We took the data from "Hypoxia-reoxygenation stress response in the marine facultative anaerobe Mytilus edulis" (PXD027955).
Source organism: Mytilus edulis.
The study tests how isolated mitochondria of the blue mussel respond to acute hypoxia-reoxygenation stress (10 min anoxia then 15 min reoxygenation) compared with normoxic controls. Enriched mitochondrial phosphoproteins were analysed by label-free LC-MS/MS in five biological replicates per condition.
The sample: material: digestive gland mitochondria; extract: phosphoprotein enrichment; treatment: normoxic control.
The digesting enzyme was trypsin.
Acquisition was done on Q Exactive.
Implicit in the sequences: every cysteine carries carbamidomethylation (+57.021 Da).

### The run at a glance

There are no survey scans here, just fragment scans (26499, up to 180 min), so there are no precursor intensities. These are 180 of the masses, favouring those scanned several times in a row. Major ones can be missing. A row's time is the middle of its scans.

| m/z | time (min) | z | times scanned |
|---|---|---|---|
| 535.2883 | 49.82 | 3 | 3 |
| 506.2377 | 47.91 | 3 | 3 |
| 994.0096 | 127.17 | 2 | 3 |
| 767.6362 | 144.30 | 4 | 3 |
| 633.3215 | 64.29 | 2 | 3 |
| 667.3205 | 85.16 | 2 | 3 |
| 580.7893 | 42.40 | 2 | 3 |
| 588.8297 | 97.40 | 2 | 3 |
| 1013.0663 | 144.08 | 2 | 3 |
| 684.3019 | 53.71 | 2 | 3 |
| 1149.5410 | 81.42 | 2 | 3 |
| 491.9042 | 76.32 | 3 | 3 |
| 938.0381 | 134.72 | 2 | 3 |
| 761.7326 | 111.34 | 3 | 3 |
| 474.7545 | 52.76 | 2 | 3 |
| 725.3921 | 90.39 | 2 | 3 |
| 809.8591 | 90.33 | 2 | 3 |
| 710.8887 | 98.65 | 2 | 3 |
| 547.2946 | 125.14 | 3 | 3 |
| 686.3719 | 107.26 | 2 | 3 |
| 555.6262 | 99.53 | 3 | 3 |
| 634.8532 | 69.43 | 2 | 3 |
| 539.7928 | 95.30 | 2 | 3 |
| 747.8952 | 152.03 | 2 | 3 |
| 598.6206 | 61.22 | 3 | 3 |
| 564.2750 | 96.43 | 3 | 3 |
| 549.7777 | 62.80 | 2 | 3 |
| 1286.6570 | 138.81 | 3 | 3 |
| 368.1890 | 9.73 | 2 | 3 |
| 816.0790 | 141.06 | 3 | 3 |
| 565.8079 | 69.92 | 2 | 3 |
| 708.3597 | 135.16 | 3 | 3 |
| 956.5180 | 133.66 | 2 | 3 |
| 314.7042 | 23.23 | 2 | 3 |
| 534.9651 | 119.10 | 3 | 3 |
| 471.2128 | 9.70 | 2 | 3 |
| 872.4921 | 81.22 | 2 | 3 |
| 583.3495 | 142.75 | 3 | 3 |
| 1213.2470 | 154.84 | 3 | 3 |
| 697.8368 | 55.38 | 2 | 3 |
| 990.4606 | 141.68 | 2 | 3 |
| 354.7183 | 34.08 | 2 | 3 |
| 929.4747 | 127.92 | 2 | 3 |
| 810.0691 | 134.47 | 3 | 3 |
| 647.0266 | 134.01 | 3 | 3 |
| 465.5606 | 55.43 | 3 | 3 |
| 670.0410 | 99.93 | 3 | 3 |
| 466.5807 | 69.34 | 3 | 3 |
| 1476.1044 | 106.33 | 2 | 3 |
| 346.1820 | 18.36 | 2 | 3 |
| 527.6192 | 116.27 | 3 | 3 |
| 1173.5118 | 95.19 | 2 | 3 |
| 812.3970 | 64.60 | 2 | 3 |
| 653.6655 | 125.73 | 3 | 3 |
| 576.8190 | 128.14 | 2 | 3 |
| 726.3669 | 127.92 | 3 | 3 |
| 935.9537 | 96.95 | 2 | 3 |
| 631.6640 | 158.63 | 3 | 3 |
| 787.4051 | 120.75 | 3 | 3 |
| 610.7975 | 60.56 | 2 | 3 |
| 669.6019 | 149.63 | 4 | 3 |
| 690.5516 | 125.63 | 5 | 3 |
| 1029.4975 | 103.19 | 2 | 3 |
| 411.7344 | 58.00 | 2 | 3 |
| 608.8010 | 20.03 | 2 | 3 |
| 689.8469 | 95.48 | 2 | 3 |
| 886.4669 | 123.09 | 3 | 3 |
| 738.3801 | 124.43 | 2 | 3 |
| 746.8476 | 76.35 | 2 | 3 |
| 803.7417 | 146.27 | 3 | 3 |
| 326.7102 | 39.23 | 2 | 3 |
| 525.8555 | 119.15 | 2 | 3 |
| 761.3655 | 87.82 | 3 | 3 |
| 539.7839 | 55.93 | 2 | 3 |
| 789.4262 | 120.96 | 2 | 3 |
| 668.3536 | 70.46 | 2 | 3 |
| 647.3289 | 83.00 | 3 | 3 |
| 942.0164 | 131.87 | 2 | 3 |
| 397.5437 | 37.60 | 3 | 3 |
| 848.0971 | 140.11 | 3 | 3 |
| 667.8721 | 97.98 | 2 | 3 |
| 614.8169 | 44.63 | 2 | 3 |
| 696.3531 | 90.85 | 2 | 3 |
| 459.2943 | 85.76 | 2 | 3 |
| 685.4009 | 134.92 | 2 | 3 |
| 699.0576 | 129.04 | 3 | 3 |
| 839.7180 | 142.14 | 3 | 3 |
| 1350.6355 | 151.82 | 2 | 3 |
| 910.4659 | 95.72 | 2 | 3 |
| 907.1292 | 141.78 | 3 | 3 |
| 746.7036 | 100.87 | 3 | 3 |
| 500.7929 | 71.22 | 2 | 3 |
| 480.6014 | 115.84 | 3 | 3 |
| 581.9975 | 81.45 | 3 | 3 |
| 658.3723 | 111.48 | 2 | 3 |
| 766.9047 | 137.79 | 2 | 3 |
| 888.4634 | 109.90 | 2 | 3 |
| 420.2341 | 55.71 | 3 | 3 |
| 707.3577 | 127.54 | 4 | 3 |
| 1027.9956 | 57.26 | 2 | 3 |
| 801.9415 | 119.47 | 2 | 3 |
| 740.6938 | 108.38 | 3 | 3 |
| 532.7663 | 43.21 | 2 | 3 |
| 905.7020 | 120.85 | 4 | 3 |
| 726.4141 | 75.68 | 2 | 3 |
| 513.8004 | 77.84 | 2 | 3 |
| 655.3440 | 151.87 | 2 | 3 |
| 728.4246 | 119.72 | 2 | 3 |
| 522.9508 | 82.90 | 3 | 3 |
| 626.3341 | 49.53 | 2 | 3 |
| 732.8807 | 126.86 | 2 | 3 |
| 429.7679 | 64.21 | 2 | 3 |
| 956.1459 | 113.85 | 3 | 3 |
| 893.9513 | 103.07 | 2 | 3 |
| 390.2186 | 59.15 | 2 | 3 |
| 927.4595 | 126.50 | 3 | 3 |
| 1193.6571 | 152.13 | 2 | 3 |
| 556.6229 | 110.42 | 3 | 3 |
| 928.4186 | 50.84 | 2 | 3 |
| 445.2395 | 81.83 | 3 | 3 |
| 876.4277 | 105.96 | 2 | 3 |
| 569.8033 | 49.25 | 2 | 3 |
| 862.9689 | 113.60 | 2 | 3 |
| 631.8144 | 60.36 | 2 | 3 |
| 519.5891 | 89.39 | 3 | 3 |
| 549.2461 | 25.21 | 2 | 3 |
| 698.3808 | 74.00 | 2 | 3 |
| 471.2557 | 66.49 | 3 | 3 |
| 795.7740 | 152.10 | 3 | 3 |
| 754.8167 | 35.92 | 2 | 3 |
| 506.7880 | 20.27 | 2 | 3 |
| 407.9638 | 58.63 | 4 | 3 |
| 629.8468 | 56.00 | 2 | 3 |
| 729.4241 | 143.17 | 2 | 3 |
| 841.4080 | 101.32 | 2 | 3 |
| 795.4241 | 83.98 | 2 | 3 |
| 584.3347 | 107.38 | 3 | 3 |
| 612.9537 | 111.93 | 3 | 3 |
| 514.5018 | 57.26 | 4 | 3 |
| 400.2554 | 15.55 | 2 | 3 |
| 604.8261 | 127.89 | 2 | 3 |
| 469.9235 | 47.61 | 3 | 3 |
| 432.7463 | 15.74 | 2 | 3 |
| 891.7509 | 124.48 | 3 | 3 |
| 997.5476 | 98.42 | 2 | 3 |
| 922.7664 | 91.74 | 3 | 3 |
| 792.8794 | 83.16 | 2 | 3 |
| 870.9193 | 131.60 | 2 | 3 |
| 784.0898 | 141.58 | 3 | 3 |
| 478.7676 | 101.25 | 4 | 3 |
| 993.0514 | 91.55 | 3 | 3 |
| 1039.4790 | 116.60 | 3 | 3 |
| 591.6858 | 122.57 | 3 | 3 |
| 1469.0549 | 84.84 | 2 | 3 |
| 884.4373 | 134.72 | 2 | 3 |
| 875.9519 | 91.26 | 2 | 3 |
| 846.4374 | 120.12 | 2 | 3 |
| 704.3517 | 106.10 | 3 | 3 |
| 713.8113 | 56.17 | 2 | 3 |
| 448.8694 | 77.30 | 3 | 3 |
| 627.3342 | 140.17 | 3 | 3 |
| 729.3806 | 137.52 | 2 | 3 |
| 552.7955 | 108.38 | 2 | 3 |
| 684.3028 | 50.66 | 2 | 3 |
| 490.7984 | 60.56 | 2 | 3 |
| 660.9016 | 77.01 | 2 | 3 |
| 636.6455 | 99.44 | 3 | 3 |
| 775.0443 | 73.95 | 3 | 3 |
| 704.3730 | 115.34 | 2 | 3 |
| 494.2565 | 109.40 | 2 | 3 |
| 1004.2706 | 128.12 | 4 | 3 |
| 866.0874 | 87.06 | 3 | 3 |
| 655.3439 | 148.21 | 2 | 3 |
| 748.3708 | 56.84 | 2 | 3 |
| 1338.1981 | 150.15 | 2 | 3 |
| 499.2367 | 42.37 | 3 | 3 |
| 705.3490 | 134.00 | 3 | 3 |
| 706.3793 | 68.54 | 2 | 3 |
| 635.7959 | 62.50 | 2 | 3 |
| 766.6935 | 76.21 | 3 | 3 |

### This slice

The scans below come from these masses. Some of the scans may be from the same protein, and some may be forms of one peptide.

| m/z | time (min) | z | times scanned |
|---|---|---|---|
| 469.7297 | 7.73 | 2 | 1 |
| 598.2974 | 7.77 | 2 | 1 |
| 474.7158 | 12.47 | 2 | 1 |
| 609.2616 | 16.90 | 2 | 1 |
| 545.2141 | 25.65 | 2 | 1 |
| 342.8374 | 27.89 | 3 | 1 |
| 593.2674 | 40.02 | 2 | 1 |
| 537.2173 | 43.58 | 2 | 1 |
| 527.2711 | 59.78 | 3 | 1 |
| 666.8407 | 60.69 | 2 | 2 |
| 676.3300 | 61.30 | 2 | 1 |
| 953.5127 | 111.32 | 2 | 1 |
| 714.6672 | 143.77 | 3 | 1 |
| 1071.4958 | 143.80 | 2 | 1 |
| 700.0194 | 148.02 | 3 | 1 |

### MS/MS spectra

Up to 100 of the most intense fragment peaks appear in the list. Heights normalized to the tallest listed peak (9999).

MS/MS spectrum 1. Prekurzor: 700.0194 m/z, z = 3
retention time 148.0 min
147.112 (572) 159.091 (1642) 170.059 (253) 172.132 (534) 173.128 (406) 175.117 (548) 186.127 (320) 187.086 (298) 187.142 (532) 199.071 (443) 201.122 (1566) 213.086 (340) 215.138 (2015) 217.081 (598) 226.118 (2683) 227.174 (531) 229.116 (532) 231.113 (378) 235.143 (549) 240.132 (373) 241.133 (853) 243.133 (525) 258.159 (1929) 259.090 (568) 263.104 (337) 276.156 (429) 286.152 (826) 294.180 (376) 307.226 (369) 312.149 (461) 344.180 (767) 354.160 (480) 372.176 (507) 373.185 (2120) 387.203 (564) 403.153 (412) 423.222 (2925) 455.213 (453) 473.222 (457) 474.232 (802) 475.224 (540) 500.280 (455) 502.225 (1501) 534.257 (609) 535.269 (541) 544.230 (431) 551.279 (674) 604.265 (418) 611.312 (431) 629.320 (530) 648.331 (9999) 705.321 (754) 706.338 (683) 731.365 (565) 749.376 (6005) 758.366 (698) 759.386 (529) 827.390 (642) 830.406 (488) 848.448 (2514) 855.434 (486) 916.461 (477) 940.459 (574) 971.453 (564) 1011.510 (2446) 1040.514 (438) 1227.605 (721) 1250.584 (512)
Ranked matches:
* WVTLEELSEYVTPQFEK (0.99)
From: Large ribosomal subunit protein mL46 (MEDL_8385, A0A8S3QBV8)
Annotation: 147.112 (y1), 159.091 (imm W), 173.128 (int. VT-CO), 187.142 (int. TL-CO), 199.071 (int. SE-H2O), 201.122 (int. VT), 215.138 (int. TL), 217.081 (int. SE), 226.118 (int. PQ), 243.133 (int. LE), 258.159 (a2), 259.090 (int. EE), 276.156 (y2), 286.152 (b2), 344.180 (int. TLE), 372.176 (int. LEE), 373.185 (int. PQF), 387.203 (b3), 423.222 (y3), 473.222 (int. TLEE), 474.232 (int. TPQF), 500.280 (b4), 502.225 (int. PQFE), 534.257 (y4-NH3), 551.279 (y4), 611.312 (b5-H2O), 629.320 (b5), 648.331 (y5), 731.365 (y6-H2O), 749.376 (y6), 758.366 (b6), 848.448 (y7), 940.459 (b8-H2O), 1011.510 (y8), 1250.584 (b10)

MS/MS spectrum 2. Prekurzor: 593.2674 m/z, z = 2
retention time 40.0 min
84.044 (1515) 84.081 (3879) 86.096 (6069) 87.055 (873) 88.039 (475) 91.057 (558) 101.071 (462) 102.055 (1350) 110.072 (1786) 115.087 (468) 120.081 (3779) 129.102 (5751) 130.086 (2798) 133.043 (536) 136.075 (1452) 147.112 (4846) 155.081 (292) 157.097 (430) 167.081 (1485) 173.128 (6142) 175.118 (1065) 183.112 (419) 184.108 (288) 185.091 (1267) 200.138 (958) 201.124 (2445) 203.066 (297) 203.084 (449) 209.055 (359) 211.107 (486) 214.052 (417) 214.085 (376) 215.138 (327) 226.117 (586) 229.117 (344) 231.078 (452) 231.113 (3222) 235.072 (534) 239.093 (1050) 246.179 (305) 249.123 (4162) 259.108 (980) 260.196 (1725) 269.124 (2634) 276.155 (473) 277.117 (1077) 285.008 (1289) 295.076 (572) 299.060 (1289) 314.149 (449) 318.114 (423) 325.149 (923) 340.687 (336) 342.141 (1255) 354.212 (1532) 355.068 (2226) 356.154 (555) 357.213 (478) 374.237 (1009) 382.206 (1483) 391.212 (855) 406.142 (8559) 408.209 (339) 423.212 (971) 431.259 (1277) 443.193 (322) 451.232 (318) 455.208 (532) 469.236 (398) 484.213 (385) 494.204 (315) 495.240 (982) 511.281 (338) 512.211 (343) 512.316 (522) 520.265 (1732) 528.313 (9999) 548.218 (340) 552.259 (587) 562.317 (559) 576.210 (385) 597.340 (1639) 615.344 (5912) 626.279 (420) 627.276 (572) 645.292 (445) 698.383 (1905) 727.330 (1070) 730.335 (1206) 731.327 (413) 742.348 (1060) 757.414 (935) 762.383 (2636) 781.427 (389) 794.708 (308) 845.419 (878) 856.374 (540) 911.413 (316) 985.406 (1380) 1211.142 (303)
Ranked matches:
* SLEETMSSSSK (0.99)
From: ADAMTS13 (MEDL_63004, A0A8S3V114)
Annotation: 84.044 (imm E-H2O), 84.081 (imm K-NH3), 86.096 (imm L/I), 102.055 (imm E), 129.102 (y1-H2O), 130.086 (y1-NH3), 147.112 (y1), 173.128 (a2), 183.112 (b2-H2O), 201.124 (b2), 408.209 (y4), 495.240 (y5), 626.279 (y6), 727.330 (y7), 856.374 (y8), 985.406 (y9)

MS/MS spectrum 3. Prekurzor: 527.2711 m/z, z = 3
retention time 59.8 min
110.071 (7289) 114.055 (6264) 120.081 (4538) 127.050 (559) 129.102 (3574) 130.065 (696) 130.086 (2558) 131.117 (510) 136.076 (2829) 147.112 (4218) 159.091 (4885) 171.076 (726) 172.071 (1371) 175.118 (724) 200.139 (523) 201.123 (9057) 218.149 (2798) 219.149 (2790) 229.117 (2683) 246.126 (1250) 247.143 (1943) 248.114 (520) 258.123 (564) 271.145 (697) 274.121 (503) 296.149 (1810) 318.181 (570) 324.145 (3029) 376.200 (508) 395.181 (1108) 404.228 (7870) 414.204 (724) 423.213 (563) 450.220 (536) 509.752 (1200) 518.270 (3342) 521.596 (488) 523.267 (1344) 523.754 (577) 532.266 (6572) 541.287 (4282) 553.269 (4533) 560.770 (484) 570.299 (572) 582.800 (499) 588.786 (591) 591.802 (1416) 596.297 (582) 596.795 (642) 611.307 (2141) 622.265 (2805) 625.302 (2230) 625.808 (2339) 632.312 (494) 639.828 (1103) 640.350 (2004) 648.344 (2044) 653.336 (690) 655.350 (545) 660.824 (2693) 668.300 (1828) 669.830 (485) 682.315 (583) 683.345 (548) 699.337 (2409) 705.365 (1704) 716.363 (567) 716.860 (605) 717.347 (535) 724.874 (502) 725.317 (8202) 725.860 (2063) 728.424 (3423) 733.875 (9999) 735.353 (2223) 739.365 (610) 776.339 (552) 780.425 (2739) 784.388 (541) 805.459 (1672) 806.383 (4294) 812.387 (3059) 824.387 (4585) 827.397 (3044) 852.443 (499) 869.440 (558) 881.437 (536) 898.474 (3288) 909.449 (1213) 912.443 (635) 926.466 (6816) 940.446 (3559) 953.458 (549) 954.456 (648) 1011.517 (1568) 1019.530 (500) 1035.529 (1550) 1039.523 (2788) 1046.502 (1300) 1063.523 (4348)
Ranked matches:
* [Acetyl]-AGNIREEQVHWAK (0.99)
From: YWHAB_Q_Z (MEDL_42393, A0A8S3TGS3)
Annotation: 110.071 (imm H), 114.055 (b1), 129.102 (y1-H2O), 130.086 (y1-NH3), 147.112 (y1), 159.091 (imm W), 171.076 (b2), 200.139 (y2-H2O), 201.123 (y2-NH3), 218.149 (y2), 271.145 (y4²⁺), 376.200 (y6-NH3²⁺), 395.181 (int. HWA), 404.228 (y3), 423.213 (int. VHW), 521.596 (precursor-NH3³⁺), 541.287 (y4), 582.800 (y9-H2O²⁺), 588.786 (b10²⁺), 591.802 (y9²⁺), 639.828 (y10-NH3²⁺), 640.350 (y5), 648.344 (y10²⁺), 655.350 (a6), 683.345 (b6), 705.365 (y11²⁺), 717.347 (b12²⁺), 724.874 (y12-H2O²⁺), 733.875 (y12²⁺), 784.388 (a7), 812.387 (b7), 940.446 (b8)

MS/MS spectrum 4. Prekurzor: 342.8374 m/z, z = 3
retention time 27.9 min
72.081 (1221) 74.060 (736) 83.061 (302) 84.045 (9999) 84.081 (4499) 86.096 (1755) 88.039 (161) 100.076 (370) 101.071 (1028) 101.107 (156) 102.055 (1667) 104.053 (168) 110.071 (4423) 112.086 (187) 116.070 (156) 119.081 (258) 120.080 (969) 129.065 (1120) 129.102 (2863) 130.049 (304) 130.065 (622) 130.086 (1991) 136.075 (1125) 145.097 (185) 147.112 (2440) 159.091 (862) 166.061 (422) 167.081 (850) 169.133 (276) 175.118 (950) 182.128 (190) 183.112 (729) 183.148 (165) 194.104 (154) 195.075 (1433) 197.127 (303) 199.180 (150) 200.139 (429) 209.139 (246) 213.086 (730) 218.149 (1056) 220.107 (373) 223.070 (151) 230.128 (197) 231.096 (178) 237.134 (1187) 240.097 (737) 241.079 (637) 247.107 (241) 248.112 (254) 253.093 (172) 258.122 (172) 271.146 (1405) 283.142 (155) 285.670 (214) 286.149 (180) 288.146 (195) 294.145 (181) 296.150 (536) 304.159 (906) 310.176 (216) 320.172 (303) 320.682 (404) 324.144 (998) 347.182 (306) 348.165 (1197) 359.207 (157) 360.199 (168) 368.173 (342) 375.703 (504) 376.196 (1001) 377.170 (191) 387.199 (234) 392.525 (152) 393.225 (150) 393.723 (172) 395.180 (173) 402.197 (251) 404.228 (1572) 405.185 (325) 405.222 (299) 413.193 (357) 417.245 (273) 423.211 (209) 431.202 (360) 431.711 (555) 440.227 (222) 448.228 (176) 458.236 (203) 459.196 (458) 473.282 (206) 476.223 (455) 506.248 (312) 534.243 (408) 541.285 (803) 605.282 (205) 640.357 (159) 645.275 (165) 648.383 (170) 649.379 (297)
Against scan 3, this peptide measures about 553.30 Da lighter. Recurring here: that scan's y1, y2, y3, y4, y4²⁺ and y5.
Ranked matches:
* EEQVHWAK (0.99)
From: YWHAB_Q_Z (MEDL_42393, A0A8S3TGS3)
Annotation: 72.081 (imm V), 74.060 (y1²⁺), 84.045 (imm E-H2O), 84.081 (imm K-NH3), 101.071 (imm Q), 101.107 (imm K), 102.055 (a1), 110.071 (imm H), 129.102 (y1-H2O), 130.086 (y1-NH3), 147.112 (y1), 159.091 (imm W), 194.104 (y3-NH3²⁺), 200.139 (y2-H2O), 218.149 (y2), 231.096 (a2), 241.079 (b2-H2O), 271.146 (y4²⁺), 320.682 (y5²⁺), 376.196 (y6-NH3²⁺), 387.199 (y3-NH3), 395.180 (int. HWA), 404.228 (y3), 405.185 (b6²⁺), 423.211 (int. VHW), 440.227 (y7-H2O²⁺), 541.285 (y4), 640.357 (y5)

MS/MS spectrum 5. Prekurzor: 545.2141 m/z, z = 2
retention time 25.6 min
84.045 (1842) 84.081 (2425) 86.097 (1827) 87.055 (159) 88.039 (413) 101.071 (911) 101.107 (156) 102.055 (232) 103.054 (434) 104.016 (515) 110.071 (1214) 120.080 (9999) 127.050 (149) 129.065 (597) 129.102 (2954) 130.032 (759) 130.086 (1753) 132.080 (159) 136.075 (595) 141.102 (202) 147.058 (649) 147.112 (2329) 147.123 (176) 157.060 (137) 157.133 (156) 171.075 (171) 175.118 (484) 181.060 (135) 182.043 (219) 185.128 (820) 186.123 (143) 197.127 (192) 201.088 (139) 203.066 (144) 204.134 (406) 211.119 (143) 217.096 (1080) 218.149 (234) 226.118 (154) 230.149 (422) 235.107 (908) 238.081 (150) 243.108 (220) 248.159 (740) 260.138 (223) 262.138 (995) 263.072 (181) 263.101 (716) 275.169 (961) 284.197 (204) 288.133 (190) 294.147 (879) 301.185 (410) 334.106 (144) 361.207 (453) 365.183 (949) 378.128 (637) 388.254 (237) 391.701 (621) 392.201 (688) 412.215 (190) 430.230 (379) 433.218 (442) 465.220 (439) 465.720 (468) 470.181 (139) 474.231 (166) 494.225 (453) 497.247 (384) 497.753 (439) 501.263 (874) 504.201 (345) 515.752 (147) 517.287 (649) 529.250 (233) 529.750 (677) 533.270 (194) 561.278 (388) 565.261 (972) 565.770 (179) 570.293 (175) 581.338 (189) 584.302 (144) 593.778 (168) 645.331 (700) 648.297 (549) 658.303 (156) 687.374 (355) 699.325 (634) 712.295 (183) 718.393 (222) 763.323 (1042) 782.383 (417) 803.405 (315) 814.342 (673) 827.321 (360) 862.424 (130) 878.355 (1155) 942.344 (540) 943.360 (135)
Ranked matches:
* FDDM[Oxidation]AEAM[Oxidation]K (0.99)
From: YWHAB_Q_Z (MEDL_42393, A0A8S3TGS3)
Annotation: 84.045 (imm E-H2O), 84.081 (imm K-NH3), 88.039 (imm D), 101.107 (imm K), 102.055 (imm E), 120.080 (imm F), 129.102 (y1-H2O), 130.086 (y1-NH3), 147.112 (y1), 230.149 (y2-CH4SO), 235.107 (a2), 263.101 (b2), 294.147 (y2), 301.185 (y3-CH4SO), 334.106 (int. DM[Oxidation]A), 365.183 (y3), 378.128 (b3), 430.230 (y4-CH4SO), 494.225 (y4), 501.263 (y5-CH4SO), 565.261 (y5), 648.297 (y6-CH4SO), 712.295 (y6), 763.323 (y7-CH4SO), 827.321 (y7), 878.355 (y8-CH4SO), 942.344 (y8)

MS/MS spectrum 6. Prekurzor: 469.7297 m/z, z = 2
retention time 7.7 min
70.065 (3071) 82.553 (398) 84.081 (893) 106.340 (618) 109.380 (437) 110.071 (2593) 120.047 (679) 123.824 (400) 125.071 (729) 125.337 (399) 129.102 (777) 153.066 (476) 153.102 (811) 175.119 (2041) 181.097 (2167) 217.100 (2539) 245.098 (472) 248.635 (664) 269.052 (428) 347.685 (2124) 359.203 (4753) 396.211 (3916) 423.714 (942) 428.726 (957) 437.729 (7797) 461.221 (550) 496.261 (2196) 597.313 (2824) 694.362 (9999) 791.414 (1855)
Ranked matches:
* M[Oxidation]PPTHPSR (0.99)
From: YWHAB_Q_Z (MEDL_42393, A0A8S3TGS3)
Annotation: 70.065 (imm P), 110.071 (imm H), 120.047 (a1), 175.119 (y1), 181.097 (b2-CH4SO), 217.100 (a2), 245.098 (b2), 248.635 (y4²⁺), 347.685 (y6²⁺), 359.203 (y3), 396.211 (y7²⁺), 437.729 (precursor-CH4SO²⁺), 496.261 (y4), 597.313 (y5), 694.362 (y6), 791.414 (y7)

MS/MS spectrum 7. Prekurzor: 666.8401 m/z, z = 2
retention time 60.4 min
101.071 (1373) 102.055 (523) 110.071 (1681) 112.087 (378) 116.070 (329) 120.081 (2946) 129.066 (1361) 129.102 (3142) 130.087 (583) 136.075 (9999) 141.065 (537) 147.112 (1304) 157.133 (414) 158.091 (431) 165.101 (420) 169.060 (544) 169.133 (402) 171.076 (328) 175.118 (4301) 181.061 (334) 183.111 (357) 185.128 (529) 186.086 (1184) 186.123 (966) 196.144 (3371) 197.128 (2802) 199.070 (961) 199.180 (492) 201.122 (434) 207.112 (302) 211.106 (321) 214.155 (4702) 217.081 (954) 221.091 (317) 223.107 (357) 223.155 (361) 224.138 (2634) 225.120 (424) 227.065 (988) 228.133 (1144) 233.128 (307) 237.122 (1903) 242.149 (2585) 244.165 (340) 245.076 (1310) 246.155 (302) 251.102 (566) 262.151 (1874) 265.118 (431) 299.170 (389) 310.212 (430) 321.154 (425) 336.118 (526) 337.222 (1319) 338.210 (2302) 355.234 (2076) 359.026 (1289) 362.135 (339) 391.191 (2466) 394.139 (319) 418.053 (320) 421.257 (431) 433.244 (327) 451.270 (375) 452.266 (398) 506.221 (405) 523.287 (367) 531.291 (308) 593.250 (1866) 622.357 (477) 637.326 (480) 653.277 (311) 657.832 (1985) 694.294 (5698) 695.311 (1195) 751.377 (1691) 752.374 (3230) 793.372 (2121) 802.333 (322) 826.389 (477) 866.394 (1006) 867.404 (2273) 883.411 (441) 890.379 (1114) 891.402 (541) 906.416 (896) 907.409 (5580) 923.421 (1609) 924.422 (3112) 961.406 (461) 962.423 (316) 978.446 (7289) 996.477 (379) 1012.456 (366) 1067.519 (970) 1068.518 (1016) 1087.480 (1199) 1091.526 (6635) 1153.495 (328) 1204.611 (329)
Ranked matches:
* QLLANVTSDESR (0.99)
From: YWHAB_Q_Z (MEDL_42393, A0A8S3TGS3)
Annotation: 101.071 (a1), 102.055 (imm E), 112.087 (imm R-NH3), 157.133 (int. LA-CO), 158.091 (y1-NH3), 175.118 (y1), 183.111 (int. VT-H2O), 185.128 (int. LA), 186.086 (int. AN), 199.070 (int. ES-H2O), 201.122 (int. VT), 214.155 (a2), 217.081 (int. ES), 224.138 (b2-H2O), 225.120 (b2-NH3), 227.065 (int. DE-H2O), 242.149 (b2), 245.076 (int. DE), 262.151 (y2), 299.170 (int. LAN), 337.222 (b3-H2O), 338.210 (b3-NH3), 355.234 (b3), 391.191 (y3), 506.221 (y4), 523.287 (b5-NH3), 593.250 (y5), 622.357 (b6-NH3), 657.832 (precursor-H2O²⁺), 694.294 (y6), 793.372 (y7), 890.379 (y8-NH3), 907.409 (y8), 961.406 (y9-NH3), 978.446 (y9), 1091.526 (y10), 1204.611 (y11)

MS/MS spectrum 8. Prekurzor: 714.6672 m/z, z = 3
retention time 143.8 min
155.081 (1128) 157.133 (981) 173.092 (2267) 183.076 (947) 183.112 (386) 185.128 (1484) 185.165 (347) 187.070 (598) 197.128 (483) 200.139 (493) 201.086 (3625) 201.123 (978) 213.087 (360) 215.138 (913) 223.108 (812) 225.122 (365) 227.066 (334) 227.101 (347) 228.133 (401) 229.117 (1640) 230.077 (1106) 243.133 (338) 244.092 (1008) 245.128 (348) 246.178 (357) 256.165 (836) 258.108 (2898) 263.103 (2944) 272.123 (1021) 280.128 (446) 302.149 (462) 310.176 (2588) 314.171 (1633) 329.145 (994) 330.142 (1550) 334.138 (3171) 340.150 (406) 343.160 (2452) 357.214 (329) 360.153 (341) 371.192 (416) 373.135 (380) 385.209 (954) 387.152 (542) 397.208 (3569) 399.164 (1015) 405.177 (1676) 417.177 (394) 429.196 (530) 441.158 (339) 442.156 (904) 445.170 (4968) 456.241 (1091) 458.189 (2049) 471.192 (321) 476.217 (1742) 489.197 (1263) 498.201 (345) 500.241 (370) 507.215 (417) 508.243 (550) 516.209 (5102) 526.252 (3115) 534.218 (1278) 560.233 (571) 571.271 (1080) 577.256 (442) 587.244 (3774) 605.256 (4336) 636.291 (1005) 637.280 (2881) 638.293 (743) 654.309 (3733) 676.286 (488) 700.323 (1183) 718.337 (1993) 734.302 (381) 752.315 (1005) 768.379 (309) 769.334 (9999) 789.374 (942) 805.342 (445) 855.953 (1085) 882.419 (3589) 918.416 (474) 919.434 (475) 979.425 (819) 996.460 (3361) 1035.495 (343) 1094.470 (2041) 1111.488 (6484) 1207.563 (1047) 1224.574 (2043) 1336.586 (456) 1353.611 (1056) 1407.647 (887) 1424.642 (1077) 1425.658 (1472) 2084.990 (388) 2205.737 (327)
Ranked matches:
* EAFDAAIAELDNLDQESYK (0.99)
From: YWHAB_Q_Z (MEDL_42393, A0A8S3TGS3)
Annotation: 157.133 (int. AI-CO), 173.092 (a2), 183.076 (b2-H2O), 185.128 (int. AI), 187.070 (int. DA), 200.139 (int. NL-CO), 201.086 (b2), 201.123 (int. LD-CO), 215.138 (int. EL-CO), 225.122 (int. EL-H2O), 228.133 (int. NL), 229.117 (int. LD), 230.077 (int. DN), 243.133 (int. EL), 244.092 (int. DQ), 256.165 (int. AAI), 258.108 (int. QE), 263.103 (int. FD), 310.176 (y2), 314.171 (int. IAE), 330.142 (b3-H2O), 334.138 (int. AFD), 343.160 (int. LDN), 371.192 (int. DAAI), 373.135 (int. DQE), 385.209 (int. AIAE), 397.208 (y3), 405.177 (int. AFDA), 429.196 (int. AELD), 445.170 (b4-H2O), 456.241 (int. LDNL), 458.189 (int. DNLD), 508.243 (y4-H2O), 516.209 (b5-H2O), 526.252 (y4), 534.218 (b5), 577.256 (a6), 587.244 (b6-H2O), 605.256 (b6), 636.291 (y5-H2O), 637.280 (y5-NH3), 654.309 (y5), 700.323 (b7-H2O), 718.337 (b7), 752.315 (y6-NH3), 769.334 (y6), 789.374 (b8), 882.419 (y7), 918.416 (b9), 979.425 (y8-NH3), 996.460 (y8), 1094.470 (y9-NH3), 1111.488 (y9), 1224.574 (y10), 1336.586 (y11-NH3), 1353.611 (y11), 1424.642 (y12)

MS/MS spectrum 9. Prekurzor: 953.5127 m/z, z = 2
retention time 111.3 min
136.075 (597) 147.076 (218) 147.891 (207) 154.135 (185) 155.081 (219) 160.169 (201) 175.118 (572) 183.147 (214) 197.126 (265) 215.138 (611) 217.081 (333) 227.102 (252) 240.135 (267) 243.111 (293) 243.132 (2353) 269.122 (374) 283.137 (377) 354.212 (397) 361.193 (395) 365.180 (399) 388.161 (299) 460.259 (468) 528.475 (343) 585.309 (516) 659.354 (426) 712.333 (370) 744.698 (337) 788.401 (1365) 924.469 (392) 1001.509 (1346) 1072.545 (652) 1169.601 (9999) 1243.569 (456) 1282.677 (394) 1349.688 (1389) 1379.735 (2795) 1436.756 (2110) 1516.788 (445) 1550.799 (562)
Ranked matches:
* IEINGPLPANVEAQVWR (0.99)
From: ADAMTS13 (MEDL_63004, A0A8S3V114)
Annotation: 155.081 (int. GP), 175.118 (y1), 215.138 (a2), 243.132 (b2), 269.122 (int. NGP), 283.137 (int. PAN), 361.193 (y2), 460.259 (y3), 585.309 (y10²⁺), 659.354 (y5), 788.401 (y6), 1001.509 (y8), 1072.545 (y9), 1169.601 (y10), 1282.677 (y11), 1379.735 (y12), 1436.756 (y13), 1550.799 (y14)

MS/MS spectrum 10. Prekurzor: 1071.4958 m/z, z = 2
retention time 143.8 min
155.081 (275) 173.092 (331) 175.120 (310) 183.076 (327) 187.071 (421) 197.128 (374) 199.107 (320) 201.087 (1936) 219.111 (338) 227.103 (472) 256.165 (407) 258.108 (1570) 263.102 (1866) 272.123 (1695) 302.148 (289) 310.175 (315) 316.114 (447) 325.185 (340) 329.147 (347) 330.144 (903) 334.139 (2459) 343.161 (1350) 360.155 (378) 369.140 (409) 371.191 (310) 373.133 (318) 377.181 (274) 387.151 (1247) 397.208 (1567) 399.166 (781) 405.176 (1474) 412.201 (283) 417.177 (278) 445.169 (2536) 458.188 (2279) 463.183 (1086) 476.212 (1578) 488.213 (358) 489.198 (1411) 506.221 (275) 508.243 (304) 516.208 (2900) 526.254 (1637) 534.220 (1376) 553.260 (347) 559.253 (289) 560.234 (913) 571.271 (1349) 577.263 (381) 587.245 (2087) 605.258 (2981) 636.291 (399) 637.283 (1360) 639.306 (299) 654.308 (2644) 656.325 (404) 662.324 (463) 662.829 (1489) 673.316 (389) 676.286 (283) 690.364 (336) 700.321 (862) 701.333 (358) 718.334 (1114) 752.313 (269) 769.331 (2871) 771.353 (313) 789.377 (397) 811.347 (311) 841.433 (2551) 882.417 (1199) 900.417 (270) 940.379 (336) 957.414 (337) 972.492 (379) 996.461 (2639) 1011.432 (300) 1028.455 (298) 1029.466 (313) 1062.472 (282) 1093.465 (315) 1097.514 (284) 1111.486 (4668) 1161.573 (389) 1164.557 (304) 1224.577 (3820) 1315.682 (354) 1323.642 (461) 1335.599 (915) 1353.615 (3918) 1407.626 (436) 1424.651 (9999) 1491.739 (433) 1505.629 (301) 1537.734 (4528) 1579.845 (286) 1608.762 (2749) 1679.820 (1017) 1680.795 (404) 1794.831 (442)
The same neutral mass as scan 8, in a different charge state and at about the same time. The peaks in common include scan 8's y5, y6, y7, y8, y9, y10, y11 and y12.
Ranked matches:
* EAFDAAIAELDNLDQESYK (0.99)
From: YWHAB_Q_Z (MEDL_42393, A0A8S3TGS3)
Annotation: 173.092 (a2), 183.076 (b2-H2O), 187.071 (int. DA), 201.087 (b2), 219.111 (int. AF), 256.165 (int. AAI), 258.108 (int. QE), 263.102 (int. FD), 310.175 (y2), 330.144 (b3-H2O), 334.139 (int. AFD), 343.161 (int. LDN), 371.191 (int. DAAI), 373.133 (int. DQE), 397.208 (y3), 405.176 (int. AFDA), 445.169 (b4-H2O), 458.188 (int. DNLD), 463.183 (b4), 506.221 (a5), 508.243 (y4-H2O), 516.208 (b5-H2O), 526.254 (y4), 534.220 (b5), 577.263 (a6), 587.245 (b6-H2O), 605.258 (b6), 636.291 (y5-H2O), 637.283 (y5-NH3), 654.308 (y5), 700.321 (b7-H2O), 718.334 (b7), 752.313 (y6-NH3), 769.331 (y6), 789.377 (b8), 882.417 (y7), 900.417 (b9-H2O), 996.461 (y8), 1093.465 (y9-H2O), 1111.486 (y9), 1224.577 (y10), 1335.599 (y11-H2O), 1353.615 (y11), 1407.626 (y12-NH3), 1424.651 (y12), 1537.734 (y13), 1608.762 (y14), 1679.820 (y15), 1794.831 (y16)

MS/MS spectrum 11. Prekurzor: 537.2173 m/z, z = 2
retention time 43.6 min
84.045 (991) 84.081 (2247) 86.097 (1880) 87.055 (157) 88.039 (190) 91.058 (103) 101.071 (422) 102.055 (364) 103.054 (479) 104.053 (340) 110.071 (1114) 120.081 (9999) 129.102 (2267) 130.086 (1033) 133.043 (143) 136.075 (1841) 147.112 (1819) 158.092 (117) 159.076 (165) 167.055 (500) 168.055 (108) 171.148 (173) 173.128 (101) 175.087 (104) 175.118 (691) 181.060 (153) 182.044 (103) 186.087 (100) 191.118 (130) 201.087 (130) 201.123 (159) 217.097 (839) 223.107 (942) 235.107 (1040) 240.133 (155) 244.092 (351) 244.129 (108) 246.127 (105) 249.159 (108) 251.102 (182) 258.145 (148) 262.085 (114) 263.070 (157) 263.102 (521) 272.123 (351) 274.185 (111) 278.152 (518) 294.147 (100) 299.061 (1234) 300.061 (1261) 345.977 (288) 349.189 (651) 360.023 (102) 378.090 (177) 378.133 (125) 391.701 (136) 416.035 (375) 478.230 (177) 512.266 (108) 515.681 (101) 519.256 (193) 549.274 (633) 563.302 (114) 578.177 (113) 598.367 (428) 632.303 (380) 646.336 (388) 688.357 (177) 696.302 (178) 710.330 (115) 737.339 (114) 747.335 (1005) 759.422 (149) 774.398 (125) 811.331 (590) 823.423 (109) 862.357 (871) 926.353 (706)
Relative to scan 5, this peptide measures about 15.99 Da lighter. Recurring here: scan 5's b2, b3 and y1. Moved by the same mass: scan 5's y2 to 278.152, y3 to 349.189, y4 to 478.230, y5 to 549.274, y6 to 696.302.
Ranked matches:
* FDDM[Oxidation]AEAMK (0.99)
From: YWHAB_Q_Z (MEDL_42393, A0A8S3TGS3)
Annotation: 84.045 (imm E-H2O), 84.081 (imm K-NH3), 88.039 (imm D), 102.055 (imm E), 104.053 (imm M), 120.081 (imm F), 129.102 (y1-H2O), 130.086 (y1-NH3), 147.112 (y1), 201.087 (int. AE), 235.107 (a2), 263.070 (int. DM[Oxidation]), 263.102 (b2), 272.123 (int. AEA), 278.152 (y2), 349.189 (y3), 378.133 (b3), 478.230 (y4), 549.274 (y5), 632.303 (y6-CH4SO), 696.302 (y6), 747.335 (y7-CH4SO), 811.331 (y7), 862.357 (y8-CH4SO), 926.353 (y8)

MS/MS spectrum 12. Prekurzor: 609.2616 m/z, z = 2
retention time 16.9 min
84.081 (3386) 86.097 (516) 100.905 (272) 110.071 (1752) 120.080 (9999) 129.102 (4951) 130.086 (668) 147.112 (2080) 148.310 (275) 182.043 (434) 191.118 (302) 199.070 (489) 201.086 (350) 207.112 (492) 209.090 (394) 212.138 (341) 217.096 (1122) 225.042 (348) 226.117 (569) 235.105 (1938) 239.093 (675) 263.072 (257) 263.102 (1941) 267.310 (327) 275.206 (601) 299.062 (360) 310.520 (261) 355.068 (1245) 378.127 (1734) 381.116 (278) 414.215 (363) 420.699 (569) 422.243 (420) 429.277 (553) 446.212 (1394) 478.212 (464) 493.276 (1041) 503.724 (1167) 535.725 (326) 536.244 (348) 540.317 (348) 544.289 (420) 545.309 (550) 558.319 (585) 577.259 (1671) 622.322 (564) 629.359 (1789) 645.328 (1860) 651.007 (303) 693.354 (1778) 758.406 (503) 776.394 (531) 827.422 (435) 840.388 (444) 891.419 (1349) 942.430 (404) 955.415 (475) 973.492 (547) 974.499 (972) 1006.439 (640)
Relative to scan 5, the neutral mass is about 128.10 Da heavier. Recurring here: scan 5's b2, b3 and y1. Shifted by that mass: scan 5's y2 to 422.243 (y3 here), y3 to 493.276 (y4 here), y4 to 622.322 (y5 here), y5 to 693.354 (y6 here), y6 to 840.388 (y7 here).
Ranked matches:
* FDDM[Oxidation]AEAM[Oxidation]KK (0.99)
From: YWHAB_Q_Z (MEDL_42393, A0A8S3TGS3)
Annotation: 84.081 (imm K-NH3), 120.080 (imm F), 129.102 (y1-H2O), 130.086 (y1-NH3), 147.112 (y1), 201.086 (int. AE), 235.105 (a2), 263.102 (b2), 275.206 (y2), 378.127 (b3), 420.699 (y7²⁺), 422.243 (y3), 429.277 (y4-CH4SO), 446.212 (y8-CH4SO²⁺), 478.212 (y8²⁺), 493.276 (y4), 503.724 (y9-CH4SO²⁺), 535.725 (y9²⁺), 558.319 (y5-CH4SO), 577.259 (precursor-CH4SO²⁺), 622.322 (y5), 629.359 (y6-CH4SO), 693.354 (y6), 776.394 (y7-CH4SO), 840.388 (y7), 891.419 (y8-CH4SO), 955.415 (y8), 1006.439 (y9-CH4SO)

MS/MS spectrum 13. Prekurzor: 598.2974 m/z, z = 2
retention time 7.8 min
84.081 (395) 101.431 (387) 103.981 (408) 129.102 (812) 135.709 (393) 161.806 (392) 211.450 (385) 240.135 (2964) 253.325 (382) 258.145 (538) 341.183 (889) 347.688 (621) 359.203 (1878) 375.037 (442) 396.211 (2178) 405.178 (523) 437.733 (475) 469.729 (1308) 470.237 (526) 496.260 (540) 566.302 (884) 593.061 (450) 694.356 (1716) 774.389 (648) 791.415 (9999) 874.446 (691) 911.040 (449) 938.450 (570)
Against scan 6, the neutral mass is about 257.14 Da heavier. The peaks in common include that scan's y3, y4, y6, y6²⁺, y7 and y7²⁺.
Ranked matches:
* EKM[Oxidation]PPTHPSR (0.99)
From: YWHAB_Q_Z (MEDL_42393, A0A8S3TGS3)
Annotation: 84.081 (imm K-NH3), 240.135 (b2-H2O), 258.145 (b2), 341.183 (b3-CH4SO), 347.688 (y6²⁺), 359.203 (y3), 396.211 (y7²⁺), 405.178 (b3), 469.729 (y8²⁺), 496.260 (y4), 566.302 (precursor-CH4SO²⁺), 694.356 (y6), 774.389 (y7-NH3), 791.415 (y7), 874.446 (y8-CH4SO), 938.450 (y8)

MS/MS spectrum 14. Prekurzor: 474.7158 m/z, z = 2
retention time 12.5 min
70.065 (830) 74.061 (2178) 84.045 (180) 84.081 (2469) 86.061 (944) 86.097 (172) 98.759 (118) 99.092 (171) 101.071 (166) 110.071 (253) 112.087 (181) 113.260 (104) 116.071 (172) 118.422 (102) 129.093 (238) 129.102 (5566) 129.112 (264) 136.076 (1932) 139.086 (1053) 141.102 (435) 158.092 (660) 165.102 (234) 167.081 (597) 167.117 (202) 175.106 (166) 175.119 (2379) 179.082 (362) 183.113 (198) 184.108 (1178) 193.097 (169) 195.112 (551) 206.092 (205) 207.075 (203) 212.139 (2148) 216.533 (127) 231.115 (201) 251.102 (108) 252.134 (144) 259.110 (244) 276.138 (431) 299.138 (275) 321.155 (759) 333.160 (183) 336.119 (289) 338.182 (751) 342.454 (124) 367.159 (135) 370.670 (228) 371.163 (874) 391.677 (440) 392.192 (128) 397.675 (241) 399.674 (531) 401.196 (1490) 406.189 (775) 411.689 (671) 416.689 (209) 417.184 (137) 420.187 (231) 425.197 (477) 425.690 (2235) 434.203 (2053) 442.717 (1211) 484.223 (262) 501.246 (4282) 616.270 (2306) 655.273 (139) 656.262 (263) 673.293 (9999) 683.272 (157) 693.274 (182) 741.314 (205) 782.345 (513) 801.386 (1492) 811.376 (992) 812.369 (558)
Ranked matches:
* M[Oxidation]KGDYYR (0.99)
From: YWHAB_Q_Z (MEDL_42393, A0A8S3TGS3)
Annotation: 84.081 (imm K-NH3), 112.087 (imm R-NH3), 129.112 (imm R), 136.076 (imm Y), 158.092 (y1-NH3), 175.119 (y1), 212.139 (b2-CH4SO), 259.110 (b2-NH3), 276.138 (b2), 321.155 (y2-NH3), 333.160 (b3), 336.119 (int. GDY), 338.182 (y2), 392.192 (y6-H2O²⁺), 401.196 (y6²⁺), 442.717 (precursor-CH4SO²⁺), 484.223 (y3-NH3), 501.246 (y3), 616.270 (y4), 656.262 (y5-NH3), 673.293 (y5), 801.386 (y6)

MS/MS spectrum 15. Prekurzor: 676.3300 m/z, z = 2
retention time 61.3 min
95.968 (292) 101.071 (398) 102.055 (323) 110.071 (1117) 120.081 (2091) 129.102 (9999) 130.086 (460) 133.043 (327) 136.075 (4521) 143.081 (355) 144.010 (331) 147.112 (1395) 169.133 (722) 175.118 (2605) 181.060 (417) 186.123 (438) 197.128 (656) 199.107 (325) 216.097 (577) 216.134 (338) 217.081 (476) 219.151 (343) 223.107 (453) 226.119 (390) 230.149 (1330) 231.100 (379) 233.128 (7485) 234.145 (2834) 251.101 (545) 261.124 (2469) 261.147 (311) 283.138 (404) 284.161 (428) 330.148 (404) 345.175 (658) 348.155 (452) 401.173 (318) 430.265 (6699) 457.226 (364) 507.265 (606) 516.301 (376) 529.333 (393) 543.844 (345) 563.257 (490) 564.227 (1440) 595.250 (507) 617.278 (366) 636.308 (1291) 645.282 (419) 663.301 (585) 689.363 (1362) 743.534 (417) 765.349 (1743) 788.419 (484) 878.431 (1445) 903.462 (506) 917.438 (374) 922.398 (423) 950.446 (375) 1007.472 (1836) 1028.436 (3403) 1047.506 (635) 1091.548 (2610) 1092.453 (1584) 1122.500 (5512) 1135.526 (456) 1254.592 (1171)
Ranked matches:
* PYSTDVCVPVSK (0.99)
From: Probable D-lactate dehydrogenase, mitochondrial (MEDL_40170, A0A8S3T945)
Annotation: 129.102 (y1-H2O), 130.086 (y1-NH3), 133.043 (imm C(cam)), 136.075 (imm Y), 147.112 (y1), 169.133 (int. VP-CO), 197.128 (int. VP), 216.134 (y2-H2O), 217.081 (int. TD), 223.107 (int. YS-CO), 233.128 (a2), 234.145 (y2), 251.101 (int. YS), 261.124 (b2), 284.161 (int. PVS), 330.148 (b3-H2O), 348.155 (b3), 430.265 (y4), 529.333 (y5), 564.227 (b5), 645.282 (b6-H2O), 663.301 (b6), 689.363 (y6), 788.419 (y7), 903.462 (y8), 922.398 (b8), 1091.548 (y10), 1254.592 (y11)

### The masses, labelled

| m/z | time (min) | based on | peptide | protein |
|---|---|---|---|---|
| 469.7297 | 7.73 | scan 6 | M[Oxidation]PPTHPSR | YWHAB_Q_Z (A0A8S3TGS3) |
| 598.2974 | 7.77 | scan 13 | EKM[Oxidation]PPTHPSR | YWHAB_Q_Z (A0A8S3TGS3) |
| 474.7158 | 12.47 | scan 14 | M[Oxidation]KGDYYR | YWHAB_Q_Z (A0A8S3TGS3) |
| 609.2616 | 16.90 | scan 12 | FDDM[Oxidation]AEAM[Oxidation]KK | YWHAB_Q_Z (A0A8S3TGS3) |
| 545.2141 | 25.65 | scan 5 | FDDM[Oxidation]AEAM[Oxidation]K | YWHAB_Q_Z (A0A8S3TGS3) |
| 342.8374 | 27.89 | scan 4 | EEQVHWAK | YWHAB_Q_Z (A0A8S3TGS3) |
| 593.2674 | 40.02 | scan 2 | SLEETMSSSSK | ADAMTS13 (A0A8S3V114) |
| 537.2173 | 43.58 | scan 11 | FDDM[Oxidation]AEAMK | YWHAB_Q_Z (A0A8S3TGS3) |
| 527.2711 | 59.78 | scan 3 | [Acetyl]-AGNIREEQVHWAK | YWHAB_Q_Z (A0A8S3TGS3) |
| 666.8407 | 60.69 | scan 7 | QLLANVTSDESR | YWHAB_Q_Z (A0A8S3TGS3) |
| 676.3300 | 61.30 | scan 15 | PYSTDVCVPVSK | Probable D-lactate dehydrogenase, mitochondrial (A0A8S3T945) |
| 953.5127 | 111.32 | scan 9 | IEINGPLPANVEAQVWR | ADAMTS13 (A0A8S3V114) |
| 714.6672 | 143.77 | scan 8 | EAFDAAIAELDNLDQESYK | YWHAB_Q_Z (A0A8S3TGS3) |
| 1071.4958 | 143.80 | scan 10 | EAFDAAIAELDNLDQESYK | YWHAB_Q_Z (A0A8S3TGS3) |
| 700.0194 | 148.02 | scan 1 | WVTLEELSEYVTPQFEK | Large ribosomal subunit protein mL46 (A0A8S3QBV8) |

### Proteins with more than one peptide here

- Scans 2 and 9: 2 peptides of ADAMTS13 (MEDL_63004, A0A8S3V114). These scans cover residues 398-408 and 747-763 of its 1588 residues.
- Scans 3, 4, 5, 6, 7, 8, 10, 11, 12, 13 and 14: 9 peptides of YWHAB_Q_Z (MEDL_42393, A0A8S3TGS3). These scans cover residues 2-14, 22-31, 112-123, 129-135, 166-175 and 202-220 of its 248 residues.